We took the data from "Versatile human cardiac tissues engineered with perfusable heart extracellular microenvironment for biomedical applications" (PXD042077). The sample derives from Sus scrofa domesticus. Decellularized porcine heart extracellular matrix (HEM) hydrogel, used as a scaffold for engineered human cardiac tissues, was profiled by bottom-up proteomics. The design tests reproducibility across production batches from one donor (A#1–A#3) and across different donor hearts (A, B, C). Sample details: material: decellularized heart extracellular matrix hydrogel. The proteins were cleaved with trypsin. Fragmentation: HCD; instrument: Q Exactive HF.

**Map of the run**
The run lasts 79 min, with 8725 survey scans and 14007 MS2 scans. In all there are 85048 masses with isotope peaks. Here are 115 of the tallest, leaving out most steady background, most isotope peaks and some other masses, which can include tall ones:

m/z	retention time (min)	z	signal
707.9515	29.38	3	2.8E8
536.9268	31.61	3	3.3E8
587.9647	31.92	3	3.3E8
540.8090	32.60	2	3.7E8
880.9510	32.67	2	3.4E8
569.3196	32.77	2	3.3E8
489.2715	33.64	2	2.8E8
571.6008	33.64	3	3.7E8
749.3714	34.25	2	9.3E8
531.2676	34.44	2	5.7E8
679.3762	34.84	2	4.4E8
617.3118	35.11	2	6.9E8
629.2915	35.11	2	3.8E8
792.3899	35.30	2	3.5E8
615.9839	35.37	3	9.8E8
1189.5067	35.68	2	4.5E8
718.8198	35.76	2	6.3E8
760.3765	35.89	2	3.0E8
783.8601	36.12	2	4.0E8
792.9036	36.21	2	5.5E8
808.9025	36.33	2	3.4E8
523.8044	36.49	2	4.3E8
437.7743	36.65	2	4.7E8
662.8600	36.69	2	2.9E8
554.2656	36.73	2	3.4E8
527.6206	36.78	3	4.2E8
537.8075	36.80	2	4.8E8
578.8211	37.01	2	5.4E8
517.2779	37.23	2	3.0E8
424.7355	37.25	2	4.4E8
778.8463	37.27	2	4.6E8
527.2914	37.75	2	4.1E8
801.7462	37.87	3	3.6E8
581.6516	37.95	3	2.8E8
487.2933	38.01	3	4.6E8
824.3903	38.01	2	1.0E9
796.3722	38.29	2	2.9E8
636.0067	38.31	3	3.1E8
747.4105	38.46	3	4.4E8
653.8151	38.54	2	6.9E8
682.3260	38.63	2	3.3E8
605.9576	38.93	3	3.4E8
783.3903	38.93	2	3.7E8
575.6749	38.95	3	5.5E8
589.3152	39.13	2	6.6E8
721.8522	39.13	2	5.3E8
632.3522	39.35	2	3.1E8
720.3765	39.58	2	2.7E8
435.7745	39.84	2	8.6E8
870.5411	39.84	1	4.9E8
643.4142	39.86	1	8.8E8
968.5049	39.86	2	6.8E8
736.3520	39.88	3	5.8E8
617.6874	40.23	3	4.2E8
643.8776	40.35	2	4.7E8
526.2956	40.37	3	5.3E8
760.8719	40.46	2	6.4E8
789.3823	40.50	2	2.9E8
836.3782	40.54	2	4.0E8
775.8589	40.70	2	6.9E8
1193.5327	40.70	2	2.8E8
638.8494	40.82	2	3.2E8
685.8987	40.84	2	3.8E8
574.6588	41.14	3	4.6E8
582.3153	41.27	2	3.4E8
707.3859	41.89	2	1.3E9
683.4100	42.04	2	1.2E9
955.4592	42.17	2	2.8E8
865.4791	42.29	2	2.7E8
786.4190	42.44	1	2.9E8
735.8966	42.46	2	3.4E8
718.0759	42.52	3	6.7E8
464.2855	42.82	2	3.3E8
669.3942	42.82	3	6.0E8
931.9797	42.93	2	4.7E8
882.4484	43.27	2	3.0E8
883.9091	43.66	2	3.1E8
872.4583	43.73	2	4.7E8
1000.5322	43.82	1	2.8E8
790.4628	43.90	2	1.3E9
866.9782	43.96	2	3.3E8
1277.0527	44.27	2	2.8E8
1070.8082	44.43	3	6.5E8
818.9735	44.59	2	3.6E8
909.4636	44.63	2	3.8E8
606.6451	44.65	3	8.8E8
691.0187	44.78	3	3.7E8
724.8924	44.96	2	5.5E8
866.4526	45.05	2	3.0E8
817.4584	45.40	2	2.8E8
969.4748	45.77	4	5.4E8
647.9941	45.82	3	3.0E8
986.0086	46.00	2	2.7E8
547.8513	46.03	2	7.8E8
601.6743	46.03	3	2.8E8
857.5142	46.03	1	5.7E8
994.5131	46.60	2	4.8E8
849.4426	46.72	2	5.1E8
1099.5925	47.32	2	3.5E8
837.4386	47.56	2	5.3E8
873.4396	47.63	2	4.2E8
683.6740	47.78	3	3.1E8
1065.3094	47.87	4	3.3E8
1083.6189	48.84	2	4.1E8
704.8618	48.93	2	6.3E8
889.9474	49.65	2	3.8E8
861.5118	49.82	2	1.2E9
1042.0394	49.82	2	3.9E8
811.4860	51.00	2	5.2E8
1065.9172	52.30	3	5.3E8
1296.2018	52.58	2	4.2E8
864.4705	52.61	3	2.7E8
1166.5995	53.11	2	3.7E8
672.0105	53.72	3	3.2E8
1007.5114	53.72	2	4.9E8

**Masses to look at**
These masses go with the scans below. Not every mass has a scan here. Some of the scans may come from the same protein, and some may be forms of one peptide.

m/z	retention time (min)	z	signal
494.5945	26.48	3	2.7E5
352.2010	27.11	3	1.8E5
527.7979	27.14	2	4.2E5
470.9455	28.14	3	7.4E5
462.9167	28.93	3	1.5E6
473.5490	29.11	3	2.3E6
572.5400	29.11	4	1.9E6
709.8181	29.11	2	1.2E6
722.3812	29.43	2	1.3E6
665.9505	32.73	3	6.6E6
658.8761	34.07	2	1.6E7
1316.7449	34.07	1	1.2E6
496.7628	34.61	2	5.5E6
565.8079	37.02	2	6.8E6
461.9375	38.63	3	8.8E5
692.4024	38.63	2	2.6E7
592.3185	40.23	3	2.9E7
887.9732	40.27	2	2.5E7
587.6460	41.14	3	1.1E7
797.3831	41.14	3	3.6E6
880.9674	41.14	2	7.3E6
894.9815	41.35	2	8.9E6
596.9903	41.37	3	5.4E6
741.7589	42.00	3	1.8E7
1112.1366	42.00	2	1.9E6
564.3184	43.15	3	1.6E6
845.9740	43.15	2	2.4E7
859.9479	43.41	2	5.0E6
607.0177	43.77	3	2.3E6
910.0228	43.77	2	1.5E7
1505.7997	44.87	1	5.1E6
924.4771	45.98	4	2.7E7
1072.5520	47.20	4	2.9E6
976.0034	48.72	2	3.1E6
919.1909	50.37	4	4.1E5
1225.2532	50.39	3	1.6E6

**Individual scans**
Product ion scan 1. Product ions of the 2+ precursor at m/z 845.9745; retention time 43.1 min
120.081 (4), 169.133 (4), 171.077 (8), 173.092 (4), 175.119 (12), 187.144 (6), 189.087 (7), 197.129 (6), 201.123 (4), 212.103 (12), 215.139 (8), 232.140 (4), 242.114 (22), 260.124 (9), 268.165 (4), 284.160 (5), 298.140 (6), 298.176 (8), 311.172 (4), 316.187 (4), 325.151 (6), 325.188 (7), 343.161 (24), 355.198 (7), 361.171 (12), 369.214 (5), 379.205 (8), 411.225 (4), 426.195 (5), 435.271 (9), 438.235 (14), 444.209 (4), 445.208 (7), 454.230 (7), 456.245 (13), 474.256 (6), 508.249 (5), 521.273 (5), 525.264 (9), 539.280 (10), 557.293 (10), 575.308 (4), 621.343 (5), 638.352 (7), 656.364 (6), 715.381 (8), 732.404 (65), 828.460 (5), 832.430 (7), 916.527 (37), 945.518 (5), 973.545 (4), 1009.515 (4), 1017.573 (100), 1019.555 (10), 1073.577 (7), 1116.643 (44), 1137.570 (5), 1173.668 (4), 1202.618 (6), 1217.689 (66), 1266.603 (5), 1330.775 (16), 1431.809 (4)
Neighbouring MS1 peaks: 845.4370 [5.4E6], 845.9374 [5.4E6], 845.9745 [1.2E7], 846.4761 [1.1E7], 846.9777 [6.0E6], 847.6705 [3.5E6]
Match: TSATLTVTALPAEFIR (firm)
From: non-specific serine/threonine protein kinase (A0A8D1NFF7)
Peak annotations:
ion	m/z
F immonium	120.081
b2-H2O	171.077
internal AT	173.092
y1	175.119
internal TL-CO	187.144
b2	189.087
internal TV	201.123
internal TL	215.139
b3-H2O	242.114
b3	260.124
internal PAE	298.140
internal TLT-H2O	298.176
internal TLT	316.187
b4-H2O	343.161
b4	361.171
internal LPAE	411.225
y3	435.271
internal PAEF	445.208
b5-H2O	456.245
b5	474.256
b6-H2O	557.293
b6	575.308
b7-H2O	656.364
y6-NH3	715.381
y6	732.404
y8	916.527
y9	1017.573
y10	1116.643
y11	1217.689
y12	1330.775
y13	1431.809
Probable co-eluting peptide: VPNLEQLM(+15.99)QLEFGR (2+, m/z 845.44): b2 197.129, y2 232.140, b3 311.172, y4 508.249, y8 1009.515, y9 1137.570

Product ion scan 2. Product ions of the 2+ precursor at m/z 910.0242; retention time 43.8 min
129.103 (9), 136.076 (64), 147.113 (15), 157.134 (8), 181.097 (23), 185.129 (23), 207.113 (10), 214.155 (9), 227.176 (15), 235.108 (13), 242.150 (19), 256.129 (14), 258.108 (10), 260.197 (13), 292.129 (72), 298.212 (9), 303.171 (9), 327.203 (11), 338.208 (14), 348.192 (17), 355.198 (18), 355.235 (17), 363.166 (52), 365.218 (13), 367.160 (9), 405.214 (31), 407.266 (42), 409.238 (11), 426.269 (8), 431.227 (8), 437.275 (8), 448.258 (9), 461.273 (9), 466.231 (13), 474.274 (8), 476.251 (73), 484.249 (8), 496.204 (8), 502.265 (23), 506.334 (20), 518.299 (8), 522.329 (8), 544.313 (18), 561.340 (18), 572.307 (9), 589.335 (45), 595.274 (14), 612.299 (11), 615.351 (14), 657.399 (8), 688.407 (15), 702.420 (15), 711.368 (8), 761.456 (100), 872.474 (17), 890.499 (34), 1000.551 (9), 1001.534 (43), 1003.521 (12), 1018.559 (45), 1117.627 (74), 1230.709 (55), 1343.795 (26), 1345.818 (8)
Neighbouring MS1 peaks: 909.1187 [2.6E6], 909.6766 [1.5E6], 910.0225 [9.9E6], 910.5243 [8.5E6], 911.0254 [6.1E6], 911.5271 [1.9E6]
Match: IAYQLLVQEPSAVFIK (firm)
From: a variant or close relative of non-specific serine/threonine protein kinase (A0A8D1NFF7)
Peak annotations:
ion	m/z
y1-H2O	129.103
Y immonium	136.076
y1	147.113
a2	157.134
b2	185.129
internal AY-CO	207.113
internal QL-CO	214.155
internal LL	227.176
internal AY	235.108
internal QL	242.150
internal PSA	256.129
internal QE	258.108
y2	260.197
internal YQ	292.129
b3	348.192
internal PSAV	355.198
internal QLL	355.235
internal AYQ	363.166
internal YQL	405.214
y3	407.266
a4	448.258
b4	476.251
internal PSAVF	502.265
y4	506.334
internal YQLL	518.299
a5	561.340
b5-NH3	572.307
b5	589.335
internal PSAVFI	615.351
b6	702.420
y7	761.456
y8	890.499
y9-H2O	1000.551
y9-NH3	1001.534
y9	1018.559
y10	1117.627
y11	1230.709
y12	1343.795

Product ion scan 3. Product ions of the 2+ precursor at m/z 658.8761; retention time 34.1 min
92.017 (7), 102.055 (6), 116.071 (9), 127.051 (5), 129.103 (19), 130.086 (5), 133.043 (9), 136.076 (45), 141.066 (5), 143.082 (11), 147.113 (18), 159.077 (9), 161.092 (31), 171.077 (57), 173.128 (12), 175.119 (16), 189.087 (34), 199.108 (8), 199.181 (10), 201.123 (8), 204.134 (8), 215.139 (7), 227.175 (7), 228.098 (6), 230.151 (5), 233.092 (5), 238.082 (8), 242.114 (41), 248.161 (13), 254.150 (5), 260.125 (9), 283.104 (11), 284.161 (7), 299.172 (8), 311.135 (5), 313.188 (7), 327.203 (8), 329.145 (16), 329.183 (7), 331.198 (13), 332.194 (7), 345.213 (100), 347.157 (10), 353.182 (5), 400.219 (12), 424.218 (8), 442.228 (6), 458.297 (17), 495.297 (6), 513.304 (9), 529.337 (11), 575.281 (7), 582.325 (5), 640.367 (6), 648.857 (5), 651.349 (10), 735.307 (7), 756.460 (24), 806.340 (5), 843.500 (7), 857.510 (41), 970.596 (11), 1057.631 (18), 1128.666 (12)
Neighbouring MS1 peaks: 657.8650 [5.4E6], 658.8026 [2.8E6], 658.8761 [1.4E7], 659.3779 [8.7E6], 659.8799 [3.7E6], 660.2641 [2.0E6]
Match: TSASLTVQALPTK (firm)
From: non-specific serine/threonine protein kinase (A0A8D1NFF7)
Peak annotations:
ion	m/z
y1-H2O	129.103
y1-NH3	130.086
internal SA-H2O	141.066
y1	147.113
internal SA	159.077
a2	161.092
b2-H2O	171.077
internal SL-CO	173.128
b2	189.087
internal PT	199.108
internal SL	201.123
internal LT	215.139
y2-H2O	230.151
b3-H2O	242.114
y2	248.161
b3	260.125
internal VQA	299.172
internal QAL	313.188
y3-H2O	327.203
b4-H2O	329.145
internal TVQ	329.183
y3	345.213
b4	347.157
internal TVQA	400.219
b5-H2O	442.228
y4	458.297
y5	529.337
y6-NH3	640.367
y7	756.460
y8	857.510
y9	970.596
y10	1057.631
y11	1128.666

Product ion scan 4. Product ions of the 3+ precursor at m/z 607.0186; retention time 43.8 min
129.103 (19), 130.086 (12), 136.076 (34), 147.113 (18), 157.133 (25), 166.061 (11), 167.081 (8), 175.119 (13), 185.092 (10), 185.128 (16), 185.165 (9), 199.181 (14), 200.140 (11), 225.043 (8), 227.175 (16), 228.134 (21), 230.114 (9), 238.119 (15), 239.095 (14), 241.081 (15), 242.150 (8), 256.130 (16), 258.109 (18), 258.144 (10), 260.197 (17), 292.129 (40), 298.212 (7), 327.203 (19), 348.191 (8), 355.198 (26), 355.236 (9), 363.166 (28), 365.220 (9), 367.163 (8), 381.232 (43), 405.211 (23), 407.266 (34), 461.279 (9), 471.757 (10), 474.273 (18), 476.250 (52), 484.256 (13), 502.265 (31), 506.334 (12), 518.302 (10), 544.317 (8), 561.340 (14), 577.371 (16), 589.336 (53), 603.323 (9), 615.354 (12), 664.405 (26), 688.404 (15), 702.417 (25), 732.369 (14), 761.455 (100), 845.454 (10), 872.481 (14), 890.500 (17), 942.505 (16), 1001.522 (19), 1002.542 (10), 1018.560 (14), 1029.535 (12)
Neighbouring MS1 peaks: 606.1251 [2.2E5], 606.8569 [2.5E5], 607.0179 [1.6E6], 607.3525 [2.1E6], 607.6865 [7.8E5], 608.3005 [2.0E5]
The same neutral mass as scan 2, at another charge and at about the same time. Shared peaks include scan 2's b6, y1, y2, y3, y4, y7, y8 and y9.
Match: IAYQLLVQEPSAVFIK (firm)
From: a variant or close relative of non-specific serine/threonine protein kinase (A0A8D1NFF7)
Peak annotations:
ion	m/z
y1-H2O	129.103
y1-NH3	130.086
Y immonium	136.076
y1	147.113
a2	157.133
internal PS-H2O	167.081
internal PS	185.092
b2	185.128
internal LL-CO	199.181
internal VQ-CO	200.140
internal LL	227.175
internal VQ	228.134
internal QE-CO	230.114
internal PSA-H2O	238.119
internal QL	242.150
internal PSA	256.130
internal QE	258.109
internal SAV	258.144
y2	260.197
internal YQ	292.129
b3	348.191
internal PSAV	355.198
internal QLL	355.236
internal AYQ	363.166
y7 2+	381.232
internal YQL	405.211
y3	407.266
b4	476.250
internal PSAVF	502.265
y4	506.334
a5	561.340
y5	577.371
b5	589.336
internal PSAVFI	615.354
y6	664.405
b6	702.417
y7	761.455
y8-H2O	872.481
y8	890.500
y9-NH3	1001.522
y9	1018.560

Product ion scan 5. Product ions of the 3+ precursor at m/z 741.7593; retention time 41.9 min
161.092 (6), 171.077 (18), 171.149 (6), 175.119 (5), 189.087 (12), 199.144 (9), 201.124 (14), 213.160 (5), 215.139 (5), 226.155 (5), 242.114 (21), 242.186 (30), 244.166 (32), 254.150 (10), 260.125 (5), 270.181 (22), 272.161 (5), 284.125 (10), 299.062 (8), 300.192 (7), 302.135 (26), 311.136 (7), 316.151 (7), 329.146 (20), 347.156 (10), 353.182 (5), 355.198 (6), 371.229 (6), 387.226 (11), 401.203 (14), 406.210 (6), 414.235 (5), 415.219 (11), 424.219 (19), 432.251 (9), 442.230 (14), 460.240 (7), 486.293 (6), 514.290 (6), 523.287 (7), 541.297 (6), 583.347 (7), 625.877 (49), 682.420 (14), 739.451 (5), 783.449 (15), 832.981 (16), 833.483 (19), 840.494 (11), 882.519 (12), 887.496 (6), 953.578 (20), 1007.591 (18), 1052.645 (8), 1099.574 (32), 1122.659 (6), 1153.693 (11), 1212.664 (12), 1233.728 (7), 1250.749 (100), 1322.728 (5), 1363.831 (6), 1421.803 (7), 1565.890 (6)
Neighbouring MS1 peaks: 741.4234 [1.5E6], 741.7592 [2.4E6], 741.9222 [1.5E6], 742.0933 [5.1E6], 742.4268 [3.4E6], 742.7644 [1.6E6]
Match: STASLVVSDIPTVLTRPLEPK (firm)
From: non-specific serine/threonine protein kinase (A0A8D1NFF7)
Peak annotations:
ion	m/z
a2	161.092
b2-H2O	171.077
internal VV-CO	171.149
b2	189.087
internal VV	199.144
internal SL	201.124
internal LV	213.160
internal LT	215.139
y2-H2O	226.155
b3-H2O	242.114
y2	244.166
internal ASL-H2O	254.150
b3	260.125
internal ASL	272.161
internal VSD-H2O	284.125
internal SLV	300.192
internal VSD	302.135
internal SDI	316.151
b4-H2O	329.146
b4	347.156
y3-H2O	355.198
internal ASLV	371.229
internal VVSD	401.203
internal VSDI	415.219
b5-H2O	442.230
b5	460.240
y4	486.293
b6-H2O	541.297
y5	583.347
y11 2+	625.877
y12 2+	682.420
y6	739.451
y14 2+	783.449
y15 2+	832.981
y15 2+ isotope	833.483
y7	840.494
y16 2+	882.519
y8	953.578
y9	1052.645
y10	1153.693
y11-NH3	1233.728
y11	1250.749
y12	1363.831
y14	1565.890

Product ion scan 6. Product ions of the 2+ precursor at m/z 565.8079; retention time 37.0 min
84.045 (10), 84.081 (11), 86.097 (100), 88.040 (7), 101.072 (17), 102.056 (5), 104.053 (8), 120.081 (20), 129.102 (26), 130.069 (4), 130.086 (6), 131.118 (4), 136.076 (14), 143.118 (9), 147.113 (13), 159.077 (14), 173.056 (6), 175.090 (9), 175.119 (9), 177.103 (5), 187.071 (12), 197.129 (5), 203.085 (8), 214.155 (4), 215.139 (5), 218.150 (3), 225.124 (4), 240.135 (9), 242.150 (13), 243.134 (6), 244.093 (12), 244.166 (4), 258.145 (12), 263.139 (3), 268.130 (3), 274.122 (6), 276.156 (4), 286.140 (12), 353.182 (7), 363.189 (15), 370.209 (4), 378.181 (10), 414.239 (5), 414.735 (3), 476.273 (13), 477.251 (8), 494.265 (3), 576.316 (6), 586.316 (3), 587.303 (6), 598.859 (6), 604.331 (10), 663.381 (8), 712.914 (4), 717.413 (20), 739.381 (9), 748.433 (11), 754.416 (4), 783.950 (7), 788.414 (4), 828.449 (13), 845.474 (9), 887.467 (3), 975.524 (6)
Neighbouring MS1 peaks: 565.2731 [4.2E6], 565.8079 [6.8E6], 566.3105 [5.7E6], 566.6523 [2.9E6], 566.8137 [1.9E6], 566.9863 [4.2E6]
Match: DGLQLQLSEK (firm)
From: non-specific serine/threonine protein kinase (A0A8D1NFF7)
Peak annotations:
ion	m/z
E-H2O immonium	84.045
K-NH3 immonium	84.081
L/I immonium	86.097
a1	88.040
Q immonium	101.072
E immonium	102.056
y1-H2O	129.102
y1-NH3	130.086
y1	147.113
b2	173.056
internal LQ-CO	214.155
internal LQ	242.150
a3	258.145
b3-H2O	268.130
y2	276.156
b3	286.140
y3	363.189
internal QLQ	370.209
y7-H2O 2+	414.239
y4	476.273
y5-H2O	586.316
y5-NH3	587.303
y5	604.331
y6	717.413
y7-NH3	828.449
y7	845.474
Probable co-eluting peptide: DAGFYVVC(+57.02)AK (2+, m/z 565.27): b2 187.071, y2 218.150, b3 244.093, y3 378.181, y4 477.251, y5 576.316, y6 739.381

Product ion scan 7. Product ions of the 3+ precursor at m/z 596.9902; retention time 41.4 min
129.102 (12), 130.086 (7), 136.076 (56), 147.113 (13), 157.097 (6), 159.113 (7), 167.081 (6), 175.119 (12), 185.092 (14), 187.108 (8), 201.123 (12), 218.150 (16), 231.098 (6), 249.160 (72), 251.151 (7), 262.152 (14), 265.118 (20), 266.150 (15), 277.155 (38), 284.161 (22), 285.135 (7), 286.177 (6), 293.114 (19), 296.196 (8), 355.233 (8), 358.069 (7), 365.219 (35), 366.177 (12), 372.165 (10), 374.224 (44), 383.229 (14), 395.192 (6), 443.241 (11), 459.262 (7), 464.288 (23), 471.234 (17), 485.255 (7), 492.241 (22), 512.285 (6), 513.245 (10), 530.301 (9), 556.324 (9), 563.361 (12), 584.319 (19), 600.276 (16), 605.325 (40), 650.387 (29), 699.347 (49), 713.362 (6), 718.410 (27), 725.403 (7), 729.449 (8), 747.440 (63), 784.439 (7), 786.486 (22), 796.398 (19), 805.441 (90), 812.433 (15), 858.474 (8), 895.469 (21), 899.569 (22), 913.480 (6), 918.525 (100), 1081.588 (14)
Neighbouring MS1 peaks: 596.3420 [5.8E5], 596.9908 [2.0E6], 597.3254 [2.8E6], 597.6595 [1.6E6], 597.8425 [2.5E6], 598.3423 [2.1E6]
Match: VSFHLDITEPSVVFAK (firm)
From: non-specific serine/threonine protein kinase (A0A8D1NFF7)
Peak annotations:
ion	m/z
y1-H2O	129.102
y1-NH3	130.086
y1	147.113
a2	159.113
b2	187.108
y2-NH3	201.123
y2	218.150
internal PSV-H2O	266.150
internal PSV	284.161
internal SVV	286.177
y3	365.219
internal HLD	366.177
internal SFH	372.165
y7 2+	374.224
internal PSVV	383.229
a4	443.241
y4	464.288
b4	471.234
internal FHLD	513.245
internal PSVVF	530.301
a5	556.324
y5	563.361
b5	584.319
y6	650.387
b6	699.347
y7	747.440
a7	784.439
b7	812.433
y8-H2O	858.474
b8-H2O	895.469
b8	913.480

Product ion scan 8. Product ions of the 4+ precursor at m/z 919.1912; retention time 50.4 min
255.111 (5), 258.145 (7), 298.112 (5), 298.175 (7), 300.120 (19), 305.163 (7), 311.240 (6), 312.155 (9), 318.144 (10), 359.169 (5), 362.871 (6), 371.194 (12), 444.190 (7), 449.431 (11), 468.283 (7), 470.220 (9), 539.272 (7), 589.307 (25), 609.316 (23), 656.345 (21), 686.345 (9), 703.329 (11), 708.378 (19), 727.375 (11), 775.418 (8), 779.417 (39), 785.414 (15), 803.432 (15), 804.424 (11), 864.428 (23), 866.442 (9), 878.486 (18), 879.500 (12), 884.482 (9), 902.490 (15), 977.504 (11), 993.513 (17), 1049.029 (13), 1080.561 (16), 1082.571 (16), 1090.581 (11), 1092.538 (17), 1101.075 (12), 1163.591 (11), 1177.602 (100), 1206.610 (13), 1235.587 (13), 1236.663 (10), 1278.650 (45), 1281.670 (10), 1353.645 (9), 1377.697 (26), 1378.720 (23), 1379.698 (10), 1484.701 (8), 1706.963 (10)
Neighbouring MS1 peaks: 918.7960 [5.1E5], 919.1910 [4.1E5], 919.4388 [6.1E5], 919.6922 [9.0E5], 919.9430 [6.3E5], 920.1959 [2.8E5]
Match: FTSPLSAVVAEEGC(+57.02)EANFQC(+57.02)VVTPSDVAVTWFR (good)
From: non-specific serine/threonine protein kinase (A0A8D1NFF7)
Peak annotations:
ion	m/z
internal SAV	258.145
internal SPL	298.175
internal PSD	300.120
y4 2+	305.163
b3-H2O	318.144
internal PLSAV	468.283
y10 2+	589.307
y4	609.316
b7-H2O	686.345
y5	708.378
y6	779.417
b8-H2O	785.414
b8	803.432
y7	878.486
b9-H2O	884.482
b9	902.490
y8	993.513
y18 2+	1049.029
y9	1080.561
y10	1177.602
y11	1278.650
y12	1377.697

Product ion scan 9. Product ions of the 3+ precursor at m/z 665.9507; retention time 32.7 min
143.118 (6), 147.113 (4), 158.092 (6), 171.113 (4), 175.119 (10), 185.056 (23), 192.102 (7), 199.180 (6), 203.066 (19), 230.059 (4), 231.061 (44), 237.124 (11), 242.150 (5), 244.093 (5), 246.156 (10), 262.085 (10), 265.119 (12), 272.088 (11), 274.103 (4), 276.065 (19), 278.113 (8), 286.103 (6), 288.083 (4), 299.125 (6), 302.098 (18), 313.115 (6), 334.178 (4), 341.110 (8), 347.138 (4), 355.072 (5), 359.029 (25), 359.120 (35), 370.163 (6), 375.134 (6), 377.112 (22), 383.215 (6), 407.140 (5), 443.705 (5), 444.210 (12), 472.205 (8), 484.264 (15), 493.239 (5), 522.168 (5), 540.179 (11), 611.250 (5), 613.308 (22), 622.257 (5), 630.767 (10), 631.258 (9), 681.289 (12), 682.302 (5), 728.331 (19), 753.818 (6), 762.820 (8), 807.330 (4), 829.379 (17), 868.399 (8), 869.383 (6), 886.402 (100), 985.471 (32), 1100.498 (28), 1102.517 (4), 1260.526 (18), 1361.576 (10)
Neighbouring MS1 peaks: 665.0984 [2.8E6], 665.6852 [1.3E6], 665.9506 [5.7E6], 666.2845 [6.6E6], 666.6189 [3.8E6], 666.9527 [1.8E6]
Match: DDAGLYTC(+57.02)DVGTDETHAR (firm)
From: non-specific serine/threonine protein kinase (A0A8D1NFF7)
Peak annotations:
ion	m/z
internal GL-CO	143.118
y1-NH3	158.092
internal GL	171.113
y1	175.119
a2	203.066
b2	231.061
internal YT-CO	237.124
internal AGL	242.150
internal DAG	244.093
y2	246.156
internal TC(+57.02)	262.085
internal YT	265.119
a3	274.103
internal C(+57.02)D	276.065
b3	302.098
internal GLY	334.178
b4-H2O	341.110
b4	359.120
internal C(+57.02)DV	375.134
internal TC(+57.02)D	377.112
y3	383.215
y8 2+	443.705
a5	444.210
b5	472.205
y4	484.264
y9 2+	493.239
internal YTC(+57.02)D	540.179
y5	613.308
y11-NH3 2+	622.257
y11 2+	630.767
y12 2+	681.289
y6	728.331
y13-H2O 2+	753.818
y13 2+	762.820
y7	829.379
y8-H2O	868.399
y8-NH3	869.383
y8	886.402
y9	985.471
y10	1100.498
y11	1260.526
y12	1361.576

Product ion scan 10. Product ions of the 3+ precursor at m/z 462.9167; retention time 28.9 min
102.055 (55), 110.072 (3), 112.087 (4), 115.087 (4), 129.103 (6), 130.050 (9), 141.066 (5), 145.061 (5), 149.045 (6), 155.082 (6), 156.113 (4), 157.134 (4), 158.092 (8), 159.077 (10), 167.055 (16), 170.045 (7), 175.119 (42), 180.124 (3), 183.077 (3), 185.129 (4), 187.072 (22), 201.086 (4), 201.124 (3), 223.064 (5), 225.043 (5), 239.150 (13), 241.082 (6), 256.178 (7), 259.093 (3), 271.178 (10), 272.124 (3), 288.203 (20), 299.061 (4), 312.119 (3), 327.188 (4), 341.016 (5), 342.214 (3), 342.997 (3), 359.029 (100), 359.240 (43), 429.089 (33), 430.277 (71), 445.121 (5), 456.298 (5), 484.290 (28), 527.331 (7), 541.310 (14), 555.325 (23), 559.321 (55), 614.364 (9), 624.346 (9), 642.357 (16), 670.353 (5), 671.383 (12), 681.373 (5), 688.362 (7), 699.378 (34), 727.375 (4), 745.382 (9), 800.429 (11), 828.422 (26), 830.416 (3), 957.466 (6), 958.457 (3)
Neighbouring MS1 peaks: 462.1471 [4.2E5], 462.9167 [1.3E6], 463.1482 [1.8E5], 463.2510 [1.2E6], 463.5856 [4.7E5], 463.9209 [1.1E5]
Match: VRVEASGEEAALR (firm)
From: non-specific serine/threonine protein kinase (A0A8D1NFF7)
Peak annotations:
ion	m/z
E immonium	102.055
R-NH3 immonium	112.087
internal AS-H2O	141.066
internal SG	145.061
internal AL-CO	157.134
y1-NH3	158.092
internal AS	159.077
y1	175.119
y3 2+	180.124
internal EA-H2O	183.077
internal AL	185.129
internal GE	187.072
internal EA	201.086
b2-NH3	239.150
internal EE-H2O	241.082
b2	256.178
internal EE	259.093
y2-NH3	271.178
internal EAA	272.124
y2	288.203
y3-NH3	342.214
y3	359.240
y4	430.277
b4	484.290
a5	527.331
y5-H2O	541.310
b5	555.325
y5	559.321
a6	614.364
b6-H2O	624.346
b6	642.357
y6-H2O	670.353
a7	671.383
b7-H2O	681.373
y6	688.362
b7	699.378
y7-H2O	727.375
y7	745.382
a8	800.429
b8	828.422
b9	957.466

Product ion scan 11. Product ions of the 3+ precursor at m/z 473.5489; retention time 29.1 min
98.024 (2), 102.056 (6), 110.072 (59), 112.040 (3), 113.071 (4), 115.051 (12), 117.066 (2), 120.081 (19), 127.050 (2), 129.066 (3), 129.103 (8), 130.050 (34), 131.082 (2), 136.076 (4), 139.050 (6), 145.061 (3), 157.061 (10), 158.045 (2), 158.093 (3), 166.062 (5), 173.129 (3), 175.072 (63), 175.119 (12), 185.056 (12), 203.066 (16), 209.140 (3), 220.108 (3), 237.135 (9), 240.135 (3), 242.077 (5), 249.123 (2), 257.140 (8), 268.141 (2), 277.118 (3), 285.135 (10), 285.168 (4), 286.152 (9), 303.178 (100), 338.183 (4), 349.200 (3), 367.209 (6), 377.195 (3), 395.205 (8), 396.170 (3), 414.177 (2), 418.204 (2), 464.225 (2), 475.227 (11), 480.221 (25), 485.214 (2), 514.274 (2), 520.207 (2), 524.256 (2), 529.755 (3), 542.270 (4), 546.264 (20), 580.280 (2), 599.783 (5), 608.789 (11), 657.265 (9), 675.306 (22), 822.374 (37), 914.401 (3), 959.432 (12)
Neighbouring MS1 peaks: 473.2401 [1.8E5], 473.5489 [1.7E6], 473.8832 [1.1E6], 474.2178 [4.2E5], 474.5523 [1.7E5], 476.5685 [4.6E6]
Match: DSGTVHFEAGDQR (firm)
From: non-specific serine/threonine protein kinase (A0A8D1NFF7)
Peak annotations:
ion	m/z
E immonium	102.056
H immonium	110.072
internal SG-CO	117.066
F immonium	120.081
internal SG-H2O	127.050
internal AG	129.066
internal SG	145.061
y1-NH3	158.093
a2	175.072
y1	175.119
b2-H2O	185.056
b2	203.066
internal VH-CO	209.140
internal VH	237.135
b3-H2O	242.077
internal FE-CO	249.123
internal HF-CO	257.140
internal FE	277.118
internal HF	285.135
y2-H2O	285.168
y2-NH3	286.152
y2	303.178
internal TVH	338.183
internal GTVH	395.205
internal HFE-H2O	396.170
internal HFE	414.177
y3	418.204
y4	475.227
y8 2+	480.221
internal HFEA	485.214
y9 2+	529.755
y5	546.264
y10 2+	580.280
y11-H2O 2+	599.783
y11 2+	608.789
y6	675.306
y7	822.374
y8	959.432

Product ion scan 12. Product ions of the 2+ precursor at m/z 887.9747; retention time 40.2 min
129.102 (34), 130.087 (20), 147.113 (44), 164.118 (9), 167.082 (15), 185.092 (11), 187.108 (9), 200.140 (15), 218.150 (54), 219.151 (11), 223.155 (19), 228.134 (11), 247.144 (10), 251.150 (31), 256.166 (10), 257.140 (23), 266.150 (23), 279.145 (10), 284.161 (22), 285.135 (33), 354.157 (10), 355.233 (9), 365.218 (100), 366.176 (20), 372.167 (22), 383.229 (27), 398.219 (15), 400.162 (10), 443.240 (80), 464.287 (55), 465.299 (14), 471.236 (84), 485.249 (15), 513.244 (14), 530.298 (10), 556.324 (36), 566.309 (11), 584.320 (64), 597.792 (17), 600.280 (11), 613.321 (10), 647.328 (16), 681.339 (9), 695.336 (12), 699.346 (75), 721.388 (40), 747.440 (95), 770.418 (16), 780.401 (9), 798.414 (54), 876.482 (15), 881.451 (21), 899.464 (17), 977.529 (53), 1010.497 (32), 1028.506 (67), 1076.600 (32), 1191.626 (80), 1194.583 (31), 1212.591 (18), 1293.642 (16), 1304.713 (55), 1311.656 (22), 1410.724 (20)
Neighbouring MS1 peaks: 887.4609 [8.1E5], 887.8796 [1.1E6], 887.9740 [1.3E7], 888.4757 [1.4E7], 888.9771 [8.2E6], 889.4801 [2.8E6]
Match: VSFHLDVTEPSVVFAK (firm)
From: non-specific serine/threonine protein kinase (A0A8D1NFF7)
Peak annotations:
ion	m/z
y1-H2O	129.102
y1-NH3	130.087
y1	147.113
internal PS-H2O	167.082
internal PS	185.092
b2	187.108
y2-H2O	200.140
y2	218.150
internal VF-CO	219.151
internal HL-CO	223.155
internal VF	247.144
internal HL	251.150
internal FH-CO	257.140
internal PSV-H2O	266.150
internal PSV	284.161
internal FH	285.135
internal SFH-H2O	354.157
y3	365.218
internal HLD	366.176
internal SFH	372.167
internal PSVV	383.229
internal FHL	398.219
a4	443.240
y4	464.287
b4	471.236
internal SFHL	485.249
internal FHLD	513.244
internal PSVVF	530.298
a5	556.324
b5-H2O	566.309
b5	584.320
b11-H2O 2+	597.792
b12-H2O 2+	647.328
b6-H2O	681.339
b6	699.346
y13 2+	721.388
y7	747.440
a7	770.418
b7-H2O	780.401
b7	798.414
y8	876.482
b8-H2O	881.451
b8	899.464
y9	977.529
b9-H2O	1010.497
b9	1028.506
y10	1076.600
y11	1191.626
b11-H2O	1194.583
b11	1212.591
b12-H2O	1293.642
y12	1304.713
b12	1311.656
b13	1410.724

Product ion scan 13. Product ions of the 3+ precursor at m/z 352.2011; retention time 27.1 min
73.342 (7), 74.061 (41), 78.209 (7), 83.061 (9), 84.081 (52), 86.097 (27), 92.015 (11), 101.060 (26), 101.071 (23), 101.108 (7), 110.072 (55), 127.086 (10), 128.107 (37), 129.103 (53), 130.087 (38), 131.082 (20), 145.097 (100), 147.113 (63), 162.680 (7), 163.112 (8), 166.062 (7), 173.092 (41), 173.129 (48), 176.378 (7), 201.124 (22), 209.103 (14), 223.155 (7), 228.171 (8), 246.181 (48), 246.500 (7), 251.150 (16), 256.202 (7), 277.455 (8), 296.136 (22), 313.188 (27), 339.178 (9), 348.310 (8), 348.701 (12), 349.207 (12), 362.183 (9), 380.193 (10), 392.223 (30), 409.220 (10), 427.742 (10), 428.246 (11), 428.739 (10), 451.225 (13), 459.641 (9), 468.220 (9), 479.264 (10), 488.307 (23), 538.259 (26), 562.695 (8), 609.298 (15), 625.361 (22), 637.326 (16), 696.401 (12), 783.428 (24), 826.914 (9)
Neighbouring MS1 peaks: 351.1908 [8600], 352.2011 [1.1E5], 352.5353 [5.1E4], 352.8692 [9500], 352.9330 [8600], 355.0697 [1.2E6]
Match: VTASAHLEVK (firm)
From: non-specific serine/threonine protein kinase (A0A8D1NFF7)
Peak annotations:
ion	m/z
y1 2+	74.061
K-NH3 immonium	84.081
L/I immonium	86.097
K immonium	101.108
H immonium	110.072
y1-H2O	129.103
y1-NH3	130.087
internal TA-CO	145.097
y1	147.113
internal TA	173.092
a2	173.129
b2	201.124
internal AH	209.103
internal HL-CO	223.155
y2-H2O	228.171
y2	246.181
internal HL	251.150
internal SAH	296.136
y5 2+	313.188
y6 2+	348.701
internal HLE-H2O	362.183
internal HLE	380.193
y7 2+	392.223
internal SAHL	409.220
y8 2+	427.742
internal HLEV	479.264
y4	488.307
y5	625.361
y6	696.401
y7	783.428

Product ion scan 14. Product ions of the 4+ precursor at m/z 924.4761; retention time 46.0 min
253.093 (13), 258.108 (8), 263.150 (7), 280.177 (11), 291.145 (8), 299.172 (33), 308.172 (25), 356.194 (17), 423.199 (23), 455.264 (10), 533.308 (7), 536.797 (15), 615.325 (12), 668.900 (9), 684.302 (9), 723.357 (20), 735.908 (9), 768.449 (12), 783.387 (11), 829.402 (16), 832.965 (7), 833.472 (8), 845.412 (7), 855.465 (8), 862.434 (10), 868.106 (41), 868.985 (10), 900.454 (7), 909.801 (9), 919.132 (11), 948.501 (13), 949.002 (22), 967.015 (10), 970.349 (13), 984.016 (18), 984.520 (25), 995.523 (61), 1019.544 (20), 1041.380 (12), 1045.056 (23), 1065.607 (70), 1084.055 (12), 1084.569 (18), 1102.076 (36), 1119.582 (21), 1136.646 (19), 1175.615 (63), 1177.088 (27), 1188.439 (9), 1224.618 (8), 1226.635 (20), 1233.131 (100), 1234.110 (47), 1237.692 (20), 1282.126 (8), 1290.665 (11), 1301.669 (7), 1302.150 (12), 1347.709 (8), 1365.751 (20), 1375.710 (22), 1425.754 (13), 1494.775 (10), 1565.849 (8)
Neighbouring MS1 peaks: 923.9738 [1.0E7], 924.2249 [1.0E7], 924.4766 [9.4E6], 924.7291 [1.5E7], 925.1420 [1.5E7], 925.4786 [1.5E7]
Match: NAIGEAFAAVGLQVDAEAAC(+57.02)AEQAPHFLLRPTSIR at M+1 (good)
From: non-specific serine/threonine protein kinase (A0A8D1NFF7)
Peak annotations:
ion	m/z
internal GEA	258.108
b3	299.172
b4	356.194
y11 2+	668.900
y13 2+	768.449
y14 2+	832.965
y14 2+ isotope	833.472
b9	845.412
y16 2+	948.501
y16 2+ isotope	949.002
y17 2+	984.016
y17 2+ isotope	984.520
y18 2+	1019.544
y19 2+	1084.055
y20 2+	1119.582
y21 2+	1177.088
b13-H2O	1224.618
y22 2+	1226.635
y23-NH3 2+	1282.126
y23 2+	1290.665
y25 2+	1375.710

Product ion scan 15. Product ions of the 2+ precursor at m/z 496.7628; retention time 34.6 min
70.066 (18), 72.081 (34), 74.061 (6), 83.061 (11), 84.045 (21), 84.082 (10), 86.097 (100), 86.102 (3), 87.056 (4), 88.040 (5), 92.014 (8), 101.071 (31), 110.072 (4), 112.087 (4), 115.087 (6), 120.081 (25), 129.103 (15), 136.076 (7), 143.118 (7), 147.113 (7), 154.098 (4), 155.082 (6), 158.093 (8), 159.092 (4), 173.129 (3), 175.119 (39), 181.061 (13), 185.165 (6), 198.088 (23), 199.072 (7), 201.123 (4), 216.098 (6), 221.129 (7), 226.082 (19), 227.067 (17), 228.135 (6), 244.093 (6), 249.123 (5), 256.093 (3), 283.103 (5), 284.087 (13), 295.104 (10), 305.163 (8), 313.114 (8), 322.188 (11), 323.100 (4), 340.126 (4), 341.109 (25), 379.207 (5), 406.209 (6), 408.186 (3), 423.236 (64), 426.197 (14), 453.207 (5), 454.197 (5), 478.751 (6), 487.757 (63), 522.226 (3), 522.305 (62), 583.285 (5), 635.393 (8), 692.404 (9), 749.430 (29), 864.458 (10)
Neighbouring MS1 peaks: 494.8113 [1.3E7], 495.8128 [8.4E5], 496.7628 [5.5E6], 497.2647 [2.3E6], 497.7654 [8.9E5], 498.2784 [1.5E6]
Match: QDGGLVTFR (firm)
From: non-specific serine/threonine protein kinase (A0A8D1NFF7)
Peak annotations:
ion	m/z
V immonium	72.081
T immonium	74.061
Q-NH3 immonium	84.045
L/I immonium	86.097
D immonium	88.040
a1	101.071
R-NH3 immonium	112.087
F immonium	120.081
y1-NH3	158.093
internal VT-CO	173.129
y1	175.119
internal VT	201.123
a2	216.098
internal TF-CO	221.129
b2-H2O	226.082
b2-NH3	227.067
internal GGL	228.135
b2	244.093
internal TF	249.123
b3-H2O	283.103
b3-NH3	284.087
y2-NH3	305.163
y2	322.188
b4-H2O	340.126
b4-NH3	341.109
y3-NH3	406.209
y3	423.236
b5-H2O	453.207
b5-NH3	454.197
parent-H2O 2+	487.757
y4	522.305
y5	635.393
y6	692.404
y7	749.430
y8	864.458

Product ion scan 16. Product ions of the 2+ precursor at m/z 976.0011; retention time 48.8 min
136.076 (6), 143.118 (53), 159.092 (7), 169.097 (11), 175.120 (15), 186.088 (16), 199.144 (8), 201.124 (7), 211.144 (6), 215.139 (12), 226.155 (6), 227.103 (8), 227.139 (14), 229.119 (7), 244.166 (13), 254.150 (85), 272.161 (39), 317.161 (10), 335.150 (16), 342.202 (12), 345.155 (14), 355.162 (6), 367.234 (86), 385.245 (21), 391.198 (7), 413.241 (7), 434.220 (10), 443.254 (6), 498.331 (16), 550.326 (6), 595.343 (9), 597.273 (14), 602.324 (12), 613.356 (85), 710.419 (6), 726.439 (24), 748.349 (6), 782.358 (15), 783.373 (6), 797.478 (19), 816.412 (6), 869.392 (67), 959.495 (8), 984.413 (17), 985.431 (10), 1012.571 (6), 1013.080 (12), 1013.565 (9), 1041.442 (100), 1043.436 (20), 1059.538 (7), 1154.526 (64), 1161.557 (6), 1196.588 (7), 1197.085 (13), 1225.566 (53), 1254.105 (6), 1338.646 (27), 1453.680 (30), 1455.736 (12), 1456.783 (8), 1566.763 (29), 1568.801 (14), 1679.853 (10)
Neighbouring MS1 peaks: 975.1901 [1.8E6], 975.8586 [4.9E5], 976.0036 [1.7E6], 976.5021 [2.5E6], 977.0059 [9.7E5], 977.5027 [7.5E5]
Match: (+57.02)-LTILDLALGDSGQYVC(+57.02)R (fair)
From: non-specific serine/threonine protein kinase (A0A8D1NFF7), if the peptide is right
Peak annotations:
ion	m/z
Y immonium	136.076
a1	143.118
y1	175.120
internal GQ	186.088
internal LD-CO	201.124
internal TI	215.139
internal LD	229.119
a2	244.166
b2-H2O	254.150
b2	272.161
y2	335.150
internal ILD	342.202
b3-H2O	367.234
b3	385.245
internal QYV	391.198
internal LDLA	413.241
y3	434.220
internal TILD	443.254
b4	498.331
b5-H2O	595.343
b5	613.356
b6	726.439
y6	782.358
b7	797.478
y7	869.392
y8	984.413
y9	1041.442
y10	1154.526
y11	1225.566
y12	1338.646
y13	1453.680
y14	1566.763
y15	1679.853

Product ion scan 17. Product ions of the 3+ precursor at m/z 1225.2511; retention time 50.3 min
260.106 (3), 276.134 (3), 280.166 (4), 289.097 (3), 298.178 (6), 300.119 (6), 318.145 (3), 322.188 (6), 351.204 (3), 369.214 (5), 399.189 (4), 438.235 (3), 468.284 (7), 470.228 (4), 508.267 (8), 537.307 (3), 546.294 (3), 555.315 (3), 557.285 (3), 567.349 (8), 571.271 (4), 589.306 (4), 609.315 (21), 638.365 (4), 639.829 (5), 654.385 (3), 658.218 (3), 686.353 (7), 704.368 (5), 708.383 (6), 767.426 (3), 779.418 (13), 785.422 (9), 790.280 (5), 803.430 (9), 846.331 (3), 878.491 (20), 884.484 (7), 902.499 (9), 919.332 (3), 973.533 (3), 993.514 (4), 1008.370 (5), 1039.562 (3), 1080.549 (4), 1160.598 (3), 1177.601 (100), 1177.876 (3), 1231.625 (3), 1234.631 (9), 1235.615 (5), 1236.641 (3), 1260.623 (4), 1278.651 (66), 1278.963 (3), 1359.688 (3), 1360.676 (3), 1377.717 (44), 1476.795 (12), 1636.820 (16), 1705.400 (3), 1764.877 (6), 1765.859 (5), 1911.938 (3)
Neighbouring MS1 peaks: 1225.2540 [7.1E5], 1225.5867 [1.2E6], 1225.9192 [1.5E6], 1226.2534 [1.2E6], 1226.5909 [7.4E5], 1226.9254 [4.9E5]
Same neutral mass as scan 8, at another charge and at about the same time. Shared peaks include scan 8's y6, y7, y8, y9, y10, y10 2+, y11 and y12.
Match: FTSPLSAVVAEEGC(+57.02)EANFQC(+57.02)VVTPSDVAVTWFR (firm)
From: non-specific serine/threonine protein kinase (A0A8D1NFF7)
Peak annotations:
ion	m/z
internal C(+57.02)V	260.106
internal FQ	276.134
internal SPL-H2O	280.166
internal QC(+57.02)	289.097
internal SPL	298.178
internal PSD	300.119
b3-H2O	318.145
y2	322.188
internal PLSA	369.214
internal PSDV	399.189
internal PLSAV	468.284
internal PSDVA	470.228
y3	508.267
b5	546.294
internal PLSAVV	567.349
y10 2+	589.306
y4	609.315
y11 2+	639.829
b7-H2O	686.353
b7	704.368
y5	708.383
y6	779.418
b8-H2O	785.422
b8	803.430
y7	878.491
b9-H2O	884.484
b9	902.499
b10	973.533
y8	993.514
y9	1080.549
y10	1177.601
b12	1231.625
y11	1278.651
y12	1377.717
y13	1476.795
y14	1636.820
y15	1764.877
y16	1911.938

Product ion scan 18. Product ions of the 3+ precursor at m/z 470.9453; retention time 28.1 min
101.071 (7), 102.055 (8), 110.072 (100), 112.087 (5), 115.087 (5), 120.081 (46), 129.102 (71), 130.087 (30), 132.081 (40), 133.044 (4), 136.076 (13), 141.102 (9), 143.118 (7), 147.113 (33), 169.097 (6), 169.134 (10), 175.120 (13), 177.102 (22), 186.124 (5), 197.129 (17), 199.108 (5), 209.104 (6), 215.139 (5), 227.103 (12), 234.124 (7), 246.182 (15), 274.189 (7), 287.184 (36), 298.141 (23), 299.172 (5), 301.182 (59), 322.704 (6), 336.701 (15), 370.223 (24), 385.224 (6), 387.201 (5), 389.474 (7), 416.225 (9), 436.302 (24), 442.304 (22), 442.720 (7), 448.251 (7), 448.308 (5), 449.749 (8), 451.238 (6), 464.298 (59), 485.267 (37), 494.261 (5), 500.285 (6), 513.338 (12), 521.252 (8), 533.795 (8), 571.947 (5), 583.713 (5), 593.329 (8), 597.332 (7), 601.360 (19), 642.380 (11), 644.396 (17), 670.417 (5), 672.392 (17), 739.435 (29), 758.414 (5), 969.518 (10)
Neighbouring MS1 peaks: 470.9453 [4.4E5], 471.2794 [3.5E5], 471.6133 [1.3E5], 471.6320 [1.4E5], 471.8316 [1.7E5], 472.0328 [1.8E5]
Match: RPPLHAPEAPVVK (firm)
From: non-specific serine/threonine protein kinase (A0A8D1NFF7)
Peak annotations:
ion	m/z
E immonium	102.055
H immonium	110.072
R-NH3 immonium	112.087
y1-H2O	129.102
y1-NH3	130.087
internal AP-CO	141.102
y1	147.113
internal AP	169.097
internal PV-CO	169.134
internal PV	197.129
internal PE-CO	199.108
internal HA	209.104
internal PE	227.103
y2	246.182
internal APE	298.141
b5 2+	301.182
b6 2+	336.701
y7 2+	370.223
b7 2+	385.224
a4	436.302
y4	442.304
b8 2+	449.749
b4	464.298
b9 2+	485.267
internal PEAPV	494.261
y5	513.338
b10 2+	533.795
internal PEAPVV	593.329
b5	601.360
y6	642.380
a6	644.396
b6	672.392
y7	739.435
b9	969.518

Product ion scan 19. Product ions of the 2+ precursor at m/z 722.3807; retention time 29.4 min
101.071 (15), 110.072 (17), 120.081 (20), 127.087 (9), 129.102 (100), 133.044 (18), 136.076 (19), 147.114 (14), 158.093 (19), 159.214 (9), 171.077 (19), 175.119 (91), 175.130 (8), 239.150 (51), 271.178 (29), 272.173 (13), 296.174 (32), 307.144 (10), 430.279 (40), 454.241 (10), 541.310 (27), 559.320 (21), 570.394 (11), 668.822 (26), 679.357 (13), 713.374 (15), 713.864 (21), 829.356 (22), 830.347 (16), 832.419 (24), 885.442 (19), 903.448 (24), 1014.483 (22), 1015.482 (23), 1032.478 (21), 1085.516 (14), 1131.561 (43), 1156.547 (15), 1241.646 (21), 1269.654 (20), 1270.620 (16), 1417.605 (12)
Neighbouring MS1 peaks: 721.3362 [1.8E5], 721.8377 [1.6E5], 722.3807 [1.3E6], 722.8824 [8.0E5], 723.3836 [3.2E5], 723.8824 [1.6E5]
Relative to scan 10, the neutral mass is about 57.02 Da heavier. Shared peaks include scan 10's y1, y4 and y5. Moved by the same mass: that scan's b4 to 541.310, b8 to 885.442, b9 to 1014.483.
Match: (+57.02)-VRVEASGEEAALR (tentative)
From: non-specific serine/threonine protein kinase (A0A8D1NFF7), if the peptide is right
Peak annotations:
ion	m/z
a1	129.102
y1-NH3	158.093
y1	175.119
y2-NH3	271.178
b2-NH3	296.174
y4	430.279
b4	541.310
y5	559.320
parent-H2O 2+	713.374
parent-NH3 2+	713.864
y8	832.419
b8	885.442
y9	903.448
b9	1014.483
y10-NH3	1015.482
y10	1032.478
b10	1085.516
y11	1131.561
b11	1156.547
a12	1241.646
b12	1269.654
y12-NH3	1270.620

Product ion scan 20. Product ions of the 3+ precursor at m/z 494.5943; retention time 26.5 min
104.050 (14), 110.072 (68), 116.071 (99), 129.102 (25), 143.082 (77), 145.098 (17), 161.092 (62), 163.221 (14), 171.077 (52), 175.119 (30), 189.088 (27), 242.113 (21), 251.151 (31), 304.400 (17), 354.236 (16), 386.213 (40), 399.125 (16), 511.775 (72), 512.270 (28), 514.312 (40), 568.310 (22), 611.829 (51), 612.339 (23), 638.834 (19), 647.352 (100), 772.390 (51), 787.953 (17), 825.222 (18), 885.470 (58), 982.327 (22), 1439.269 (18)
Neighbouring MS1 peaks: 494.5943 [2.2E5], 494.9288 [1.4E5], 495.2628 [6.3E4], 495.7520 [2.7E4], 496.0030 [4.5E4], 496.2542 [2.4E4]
Match: STASLHLEEKPNR (firm)
From: non-specific serine/threonine protein kinase (A0A8D1NFF7)
Peak annotations:
ion	m/z
H immonium	110.072
a2	161.092
b2-H2O	171.077
y1	175.119
b2	189.088
b3-H2O	242.113
internal LH	251.151
y3	386.213
y8 2+	511.775
y4	514.312
y9 2+	568.310
y10 2+	611.829
y11-NH3 2+	638.834
y11 2+	647.352
y6	772.390
y7	885.470

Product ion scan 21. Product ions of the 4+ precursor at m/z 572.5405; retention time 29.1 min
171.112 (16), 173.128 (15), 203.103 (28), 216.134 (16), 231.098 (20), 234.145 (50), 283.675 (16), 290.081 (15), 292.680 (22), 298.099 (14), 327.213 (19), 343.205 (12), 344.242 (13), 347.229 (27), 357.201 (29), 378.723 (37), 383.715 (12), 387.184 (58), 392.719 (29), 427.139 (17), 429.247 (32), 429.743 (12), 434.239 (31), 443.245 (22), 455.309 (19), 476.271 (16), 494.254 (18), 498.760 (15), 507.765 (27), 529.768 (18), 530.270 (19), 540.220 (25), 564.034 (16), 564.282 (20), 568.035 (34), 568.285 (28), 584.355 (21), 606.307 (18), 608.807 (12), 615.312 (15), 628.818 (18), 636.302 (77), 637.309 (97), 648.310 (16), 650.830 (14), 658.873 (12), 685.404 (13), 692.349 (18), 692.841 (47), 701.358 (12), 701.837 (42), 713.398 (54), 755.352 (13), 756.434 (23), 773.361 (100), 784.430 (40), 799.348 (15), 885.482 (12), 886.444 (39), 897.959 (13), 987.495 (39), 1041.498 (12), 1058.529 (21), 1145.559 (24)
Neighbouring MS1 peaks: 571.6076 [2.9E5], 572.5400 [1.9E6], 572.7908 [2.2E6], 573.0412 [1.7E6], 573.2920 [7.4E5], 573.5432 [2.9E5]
Match: GLRKEEATEGASATLHC(+57.02)ELSK (firm)
From: non-specific serine/threonine protein kinase (A0A8D1NFF7)
Peak annotations:
ion	m/z
b2	171.112
internal TE-CO	203.103
y2-H2O	216.134
internal TE	231.098
y2	234.145
b5-H2O 2+	283.675
internal C(+57.02)E	290.081
b5 2+	292.680
internal HC(+57.02)	298.099
b3	327.213
y3	347.229
b6 2+	357.201
b7-H2O 2+	383.715
y6 2+	387.184
b7 2+	392.719
internal HC(+57.02)E	427.139
b8-H2O 2+	434.239
b8 2+	443.245
b4	455.309
y4	476.271
y8 2+	494.254
b9-H2O 2+	498.760
b9 2+	507.765
y9 2+	529.768
y9 2+ isotope	530.270
internal LHC(+57.02)E	540.220
y10-H2O 2+	564.282
parent-H2O 4+	568.035
parent-NH3 4+	568.285
b5	584.355
b12-H2O 2+	606.307
y11 2+	608.807
b12 2+	615.312
y5	636.302
y12 2+	637.309
b13 2+	650.830
a6	685.404
b14-H2O 2+	692.349
b14-NH3 2+	692.841
b14 2+	701.358
y13 2+	701.837
b6	713.398
y6-H2O	755.352
a7	756.434
y6	773.361
b7	784.430
b8	885.482
y7	886.444
y8	987.495
y9-NH3	1041.498
y9	1058.529
y10	1145.559

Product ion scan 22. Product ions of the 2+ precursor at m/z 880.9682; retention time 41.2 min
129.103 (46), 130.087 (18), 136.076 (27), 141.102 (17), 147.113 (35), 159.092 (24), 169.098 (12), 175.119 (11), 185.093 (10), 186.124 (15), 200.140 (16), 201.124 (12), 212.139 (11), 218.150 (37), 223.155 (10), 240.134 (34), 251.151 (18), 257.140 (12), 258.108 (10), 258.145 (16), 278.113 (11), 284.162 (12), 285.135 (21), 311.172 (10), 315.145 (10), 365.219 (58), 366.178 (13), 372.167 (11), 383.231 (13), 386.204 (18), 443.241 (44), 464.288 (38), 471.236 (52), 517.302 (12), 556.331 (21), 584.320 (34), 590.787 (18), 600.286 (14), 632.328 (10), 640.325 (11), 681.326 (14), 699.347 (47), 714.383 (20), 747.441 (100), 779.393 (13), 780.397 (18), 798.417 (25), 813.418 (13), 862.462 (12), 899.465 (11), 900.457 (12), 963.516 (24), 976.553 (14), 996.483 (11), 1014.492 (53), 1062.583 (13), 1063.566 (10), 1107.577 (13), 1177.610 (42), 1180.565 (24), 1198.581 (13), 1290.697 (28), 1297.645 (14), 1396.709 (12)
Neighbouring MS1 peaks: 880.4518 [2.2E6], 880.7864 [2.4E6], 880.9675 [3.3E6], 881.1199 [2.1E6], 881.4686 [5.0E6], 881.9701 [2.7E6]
Match: VSFHLDVTDPSVVFAK (firm)
From: a variant or close relative of non-specific serine/threonine protein kinase (A0A8D1NFF7)
Peak annotations:
ion	m/z
y1-H2O	129.103
y1-NH3	130.087
y1	147.113
b2-H2O	169.098
internal PS	185.093
y2-H2O	200.140
y2-NH3	201.124
y2	218.150
internal HL-CO	223.155
internal HL	251.151
internal FH-CO	257.140
internal PSV	284.162
internal FH	285.135
y3	365.219
internal HLD	366.178
internal SFH	372.167
internal PSVV	383.231
a4	443.241
y4	464.288
b4	471.236
b5	584.320
b11-H2O 2+	590.787
b12-H2O 2+	640.325
b6	699.347
y13 2+	714.383
y7	747.441
b7	798.417
y8	862.462
b8	899.465
y9	963.516
b9-H2O	996.483
b9	1014.492
y10	1062.583
y11	1177.610
b11-H2O	1180.565
b11	1198.581
y12	1290.697
b12	1297.645
b13	1396.709

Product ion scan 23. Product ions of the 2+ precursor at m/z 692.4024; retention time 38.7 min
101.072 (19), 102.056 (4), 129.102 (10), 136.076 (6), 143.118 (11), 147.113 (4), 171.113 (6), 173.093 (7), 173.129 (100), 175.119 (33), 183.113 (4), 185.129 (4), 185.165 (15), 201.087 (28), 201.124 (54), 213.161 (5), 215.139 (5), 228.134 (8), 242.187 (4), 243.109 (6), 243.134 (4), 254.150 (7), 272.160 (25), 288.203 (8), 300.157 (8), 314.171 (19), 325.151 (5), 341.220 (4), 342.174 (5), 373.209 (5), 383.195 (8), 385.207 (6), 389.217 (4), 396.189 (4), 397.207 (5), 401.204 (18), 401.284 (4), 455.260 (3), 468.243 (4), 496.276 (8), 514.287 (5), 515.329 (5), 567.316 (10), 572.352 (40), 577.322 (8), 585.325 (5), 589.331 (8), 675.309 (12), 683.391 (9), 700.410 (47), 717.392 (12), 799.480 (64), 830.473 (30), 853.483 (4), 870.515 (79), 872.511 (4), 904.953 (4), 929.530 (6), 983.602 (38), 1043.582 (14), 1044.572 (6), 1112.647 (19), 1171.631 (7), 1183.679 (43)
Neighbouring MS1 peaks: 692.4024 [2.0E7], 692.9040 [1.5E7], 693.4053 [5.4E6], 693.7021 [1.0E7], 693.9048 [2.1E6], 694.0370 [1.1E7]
Match: TVAELAVQGNLLR (firm)
From: non-specific serine/threonine protein kinase (A0A8D1NFF7)
Peak annotations:
ion	m/z
Q immonium	101.072
E immonium	102.056
internal VA-CO	143.118
internal VA	171.113
internal AE-CO	173.093
a2	173.129
y1	175.119
b2-H2O	183.113
internal LA	185.129
internal AE	201.087
b2	201.124
internal EL-CO	215.139
internal VQ	228.134
internal EL	243.134
b3-H2O	254.150
b3	272.160
y2	288.203
internal VAE	300.157
internal AEL	314.171
internal NLL	341.220
a4	373.209
b4-H2O	383.195
internal AELA	385.207
b4	401.204
y3	401.284
b5-H2O	496.276
b5	514.287
y4	515.329
b6-H2O	567.316
y5	572.352
b6	585.325
parent-H2O 2+	683.391
y6	700.410
y7	799.480
y8-NH3	853.483
y8	870.515
y9	983.602
y10	1112.647
y11	1183.679

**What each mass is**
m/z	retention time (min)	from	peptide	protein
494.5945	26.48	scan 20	STASLHLEEKPNR	non-specific serine/threonine protein kinase (A0A8D1NFF7)
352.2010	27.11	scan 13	VTASAHLEVK	non-specific serine/threonine protein kinase (A0A8D1NFF7)
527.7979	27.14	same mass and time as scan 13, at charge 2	VTASAHLEVK	non-specific serine/threonine protein kinase (A0A8D1NFF7)
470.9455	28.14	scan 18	RPPLHAPEAPVVK	non-specific serine/threonine protein kinase (A0A8D1NFF7)
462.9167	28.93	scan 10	VRVEASGEEAALR	non-specific serine/threonine protein kinase (A0A8D1NFF7)
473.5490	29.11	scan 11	DSGTVHFEAGDQR	non-specific serine/threonine protein kinase (A0A8D1NFF7)
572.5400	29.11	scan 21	GLRKEEATEGASATLHC(+57.02)ELSK	non-specific serine/threonine protein kinase (A0A8D1NFF7)
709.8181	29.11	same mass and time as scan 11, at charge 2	DSGTVHFEAGDQR	non-specific serine/threonine protein kinase (A0A8D1NFF7)
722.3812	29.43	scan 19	(+57.02)-VRVEASGEEAALR (uncertain)	non-specific serine/threonine protein kinase (A0A8D1NFF7), if the peptide is right
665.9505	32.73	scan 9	DDAGLYTC(+57.02)DVGTDETHAR	non-specific serine/threonine protein kinase (A0A8D1NFF7)
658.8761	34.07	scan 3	TSASLTVQALPTK	non-specific serine/threonine protein kinase (A0A8D1NFF7)
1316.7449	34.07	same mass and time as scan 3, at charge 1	TSASLTVQALPTK	non-specific serine/threonine protein kinase (A0A8D1NFF7)
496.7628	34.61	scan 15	QDGGLVTFR	non-specific serine/threonine protein kinase (A0A8D1NFF7)
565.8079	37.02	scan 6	DGLQLQLSEK	non-specific serine/threonine protein kinase (A0A8D1NFF7)
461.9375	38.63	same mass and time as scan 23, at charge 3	TVAELAVQGNLLR	non-specific serine/threonine protein kinase (A0A8D1NFF7)
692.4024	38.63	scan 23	TVAELAVQGNLLR	non-specific serine/threonine protein kinase (A0A8D1NFF7)
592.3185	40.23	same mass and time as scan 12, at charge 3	VSFHLDVTEPSVVFAK	non-specific serine/threonine protein kinase (A0A8D1NFF7)
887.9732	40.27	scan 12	VSFHLDVTEPSVVFAK	non-specific serine/threonine protein kinase (A0A8D1NFF7)
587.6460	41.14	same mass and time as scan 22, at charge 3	VSFHLDVTDPSVVFAK	a variant or close relative of non-specific serine/threonine protein kinase (A0A8D1NFF7)
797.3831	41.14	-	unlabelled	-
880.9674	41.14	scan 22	VSFHLDVTDPSVVFAK	a variant or close relative of non-specific serine/threonine protein kinase (A0A8D1NFF7)
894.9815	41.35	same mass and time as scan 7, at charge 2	VSFHLDITEPSVVFAK	non-specific serine/threonine protein kinase (A0A8D1NFF7)
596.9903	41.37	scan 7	VSFHLDITEPSVVFAK	non-specific serine/threonine protein kinase (A0A8D1NFF7)
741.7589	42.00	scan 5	STASLVVSDIPTVLTRPLEPK	non-specific serine/threonine protein kinase (A0A8D1NFF7)
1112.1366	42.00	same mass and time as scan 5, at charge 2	STASLVVSDIPTVLTRPLEPK	non-specific serine/threonine protein kinase (A0A8D1NFF7)
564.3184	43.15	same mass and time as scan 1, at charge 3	TSATLTVTALPAEFIR	non-specific serine/threonine protein kinase (A0A8D1NFF7)
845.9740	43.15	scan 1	TSATLTVTALPAEFIR	non-specific serine/threonine protein kinase (A0A8D1NFF7)
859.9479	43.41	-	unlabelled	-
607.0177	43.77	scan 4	IAYQLLVQEPSAVFIK	a variant or close relative of non-specific serine/threonine protein kinase (A0A8D1NFF7)
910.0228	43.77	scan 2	IAYQLLVQEPSAVFIK	a variant or close relative of non-specific serine/threonine protein kinase (A0A8D1NFF7)
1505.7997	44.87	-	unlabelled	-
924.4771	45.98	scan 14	NAIGEAFAAVGLQVDAEAAC(+57.02)AEQAPHFLLRPTSIR at M+1	non-specific serine/threonine protein kinase (A0A8D1NFF7)
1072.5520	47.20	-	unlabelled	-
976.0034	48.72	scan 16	(+57.02)-LTILDLALGDSGQYVC(+57.02)R (uncertain)	non-specific serine/threonine protein kinase (A0A8D1NFF7), if the peptide is right
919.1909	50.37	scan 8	FTSPLSAVVAEEGC(+57.02)EANFQC(+57.02)VVTPSDVAVTWFR	non-specific serine/threonine protein kinase (A0A8D1NFF7)
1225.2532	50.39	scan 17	FTSPLSAVVAEEGC(+57.02)EANFQC(+57.02)VVTPSDVAVTWFR	non-specific serine/threonine protein kinase (A0A8D1NFF7)

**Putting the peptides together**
- Scans 1, 2, 3, 4, 5, 6, 7, 8, 9, 10, 11, 12, 13, 14, 15, 17, 18, 20, 21, 22 and 23: 19 peptides of non-specific serine/threonine protein kinase (A0A8D1NFF7) or of its close relatives. Scans 16 and 19 may belong here too.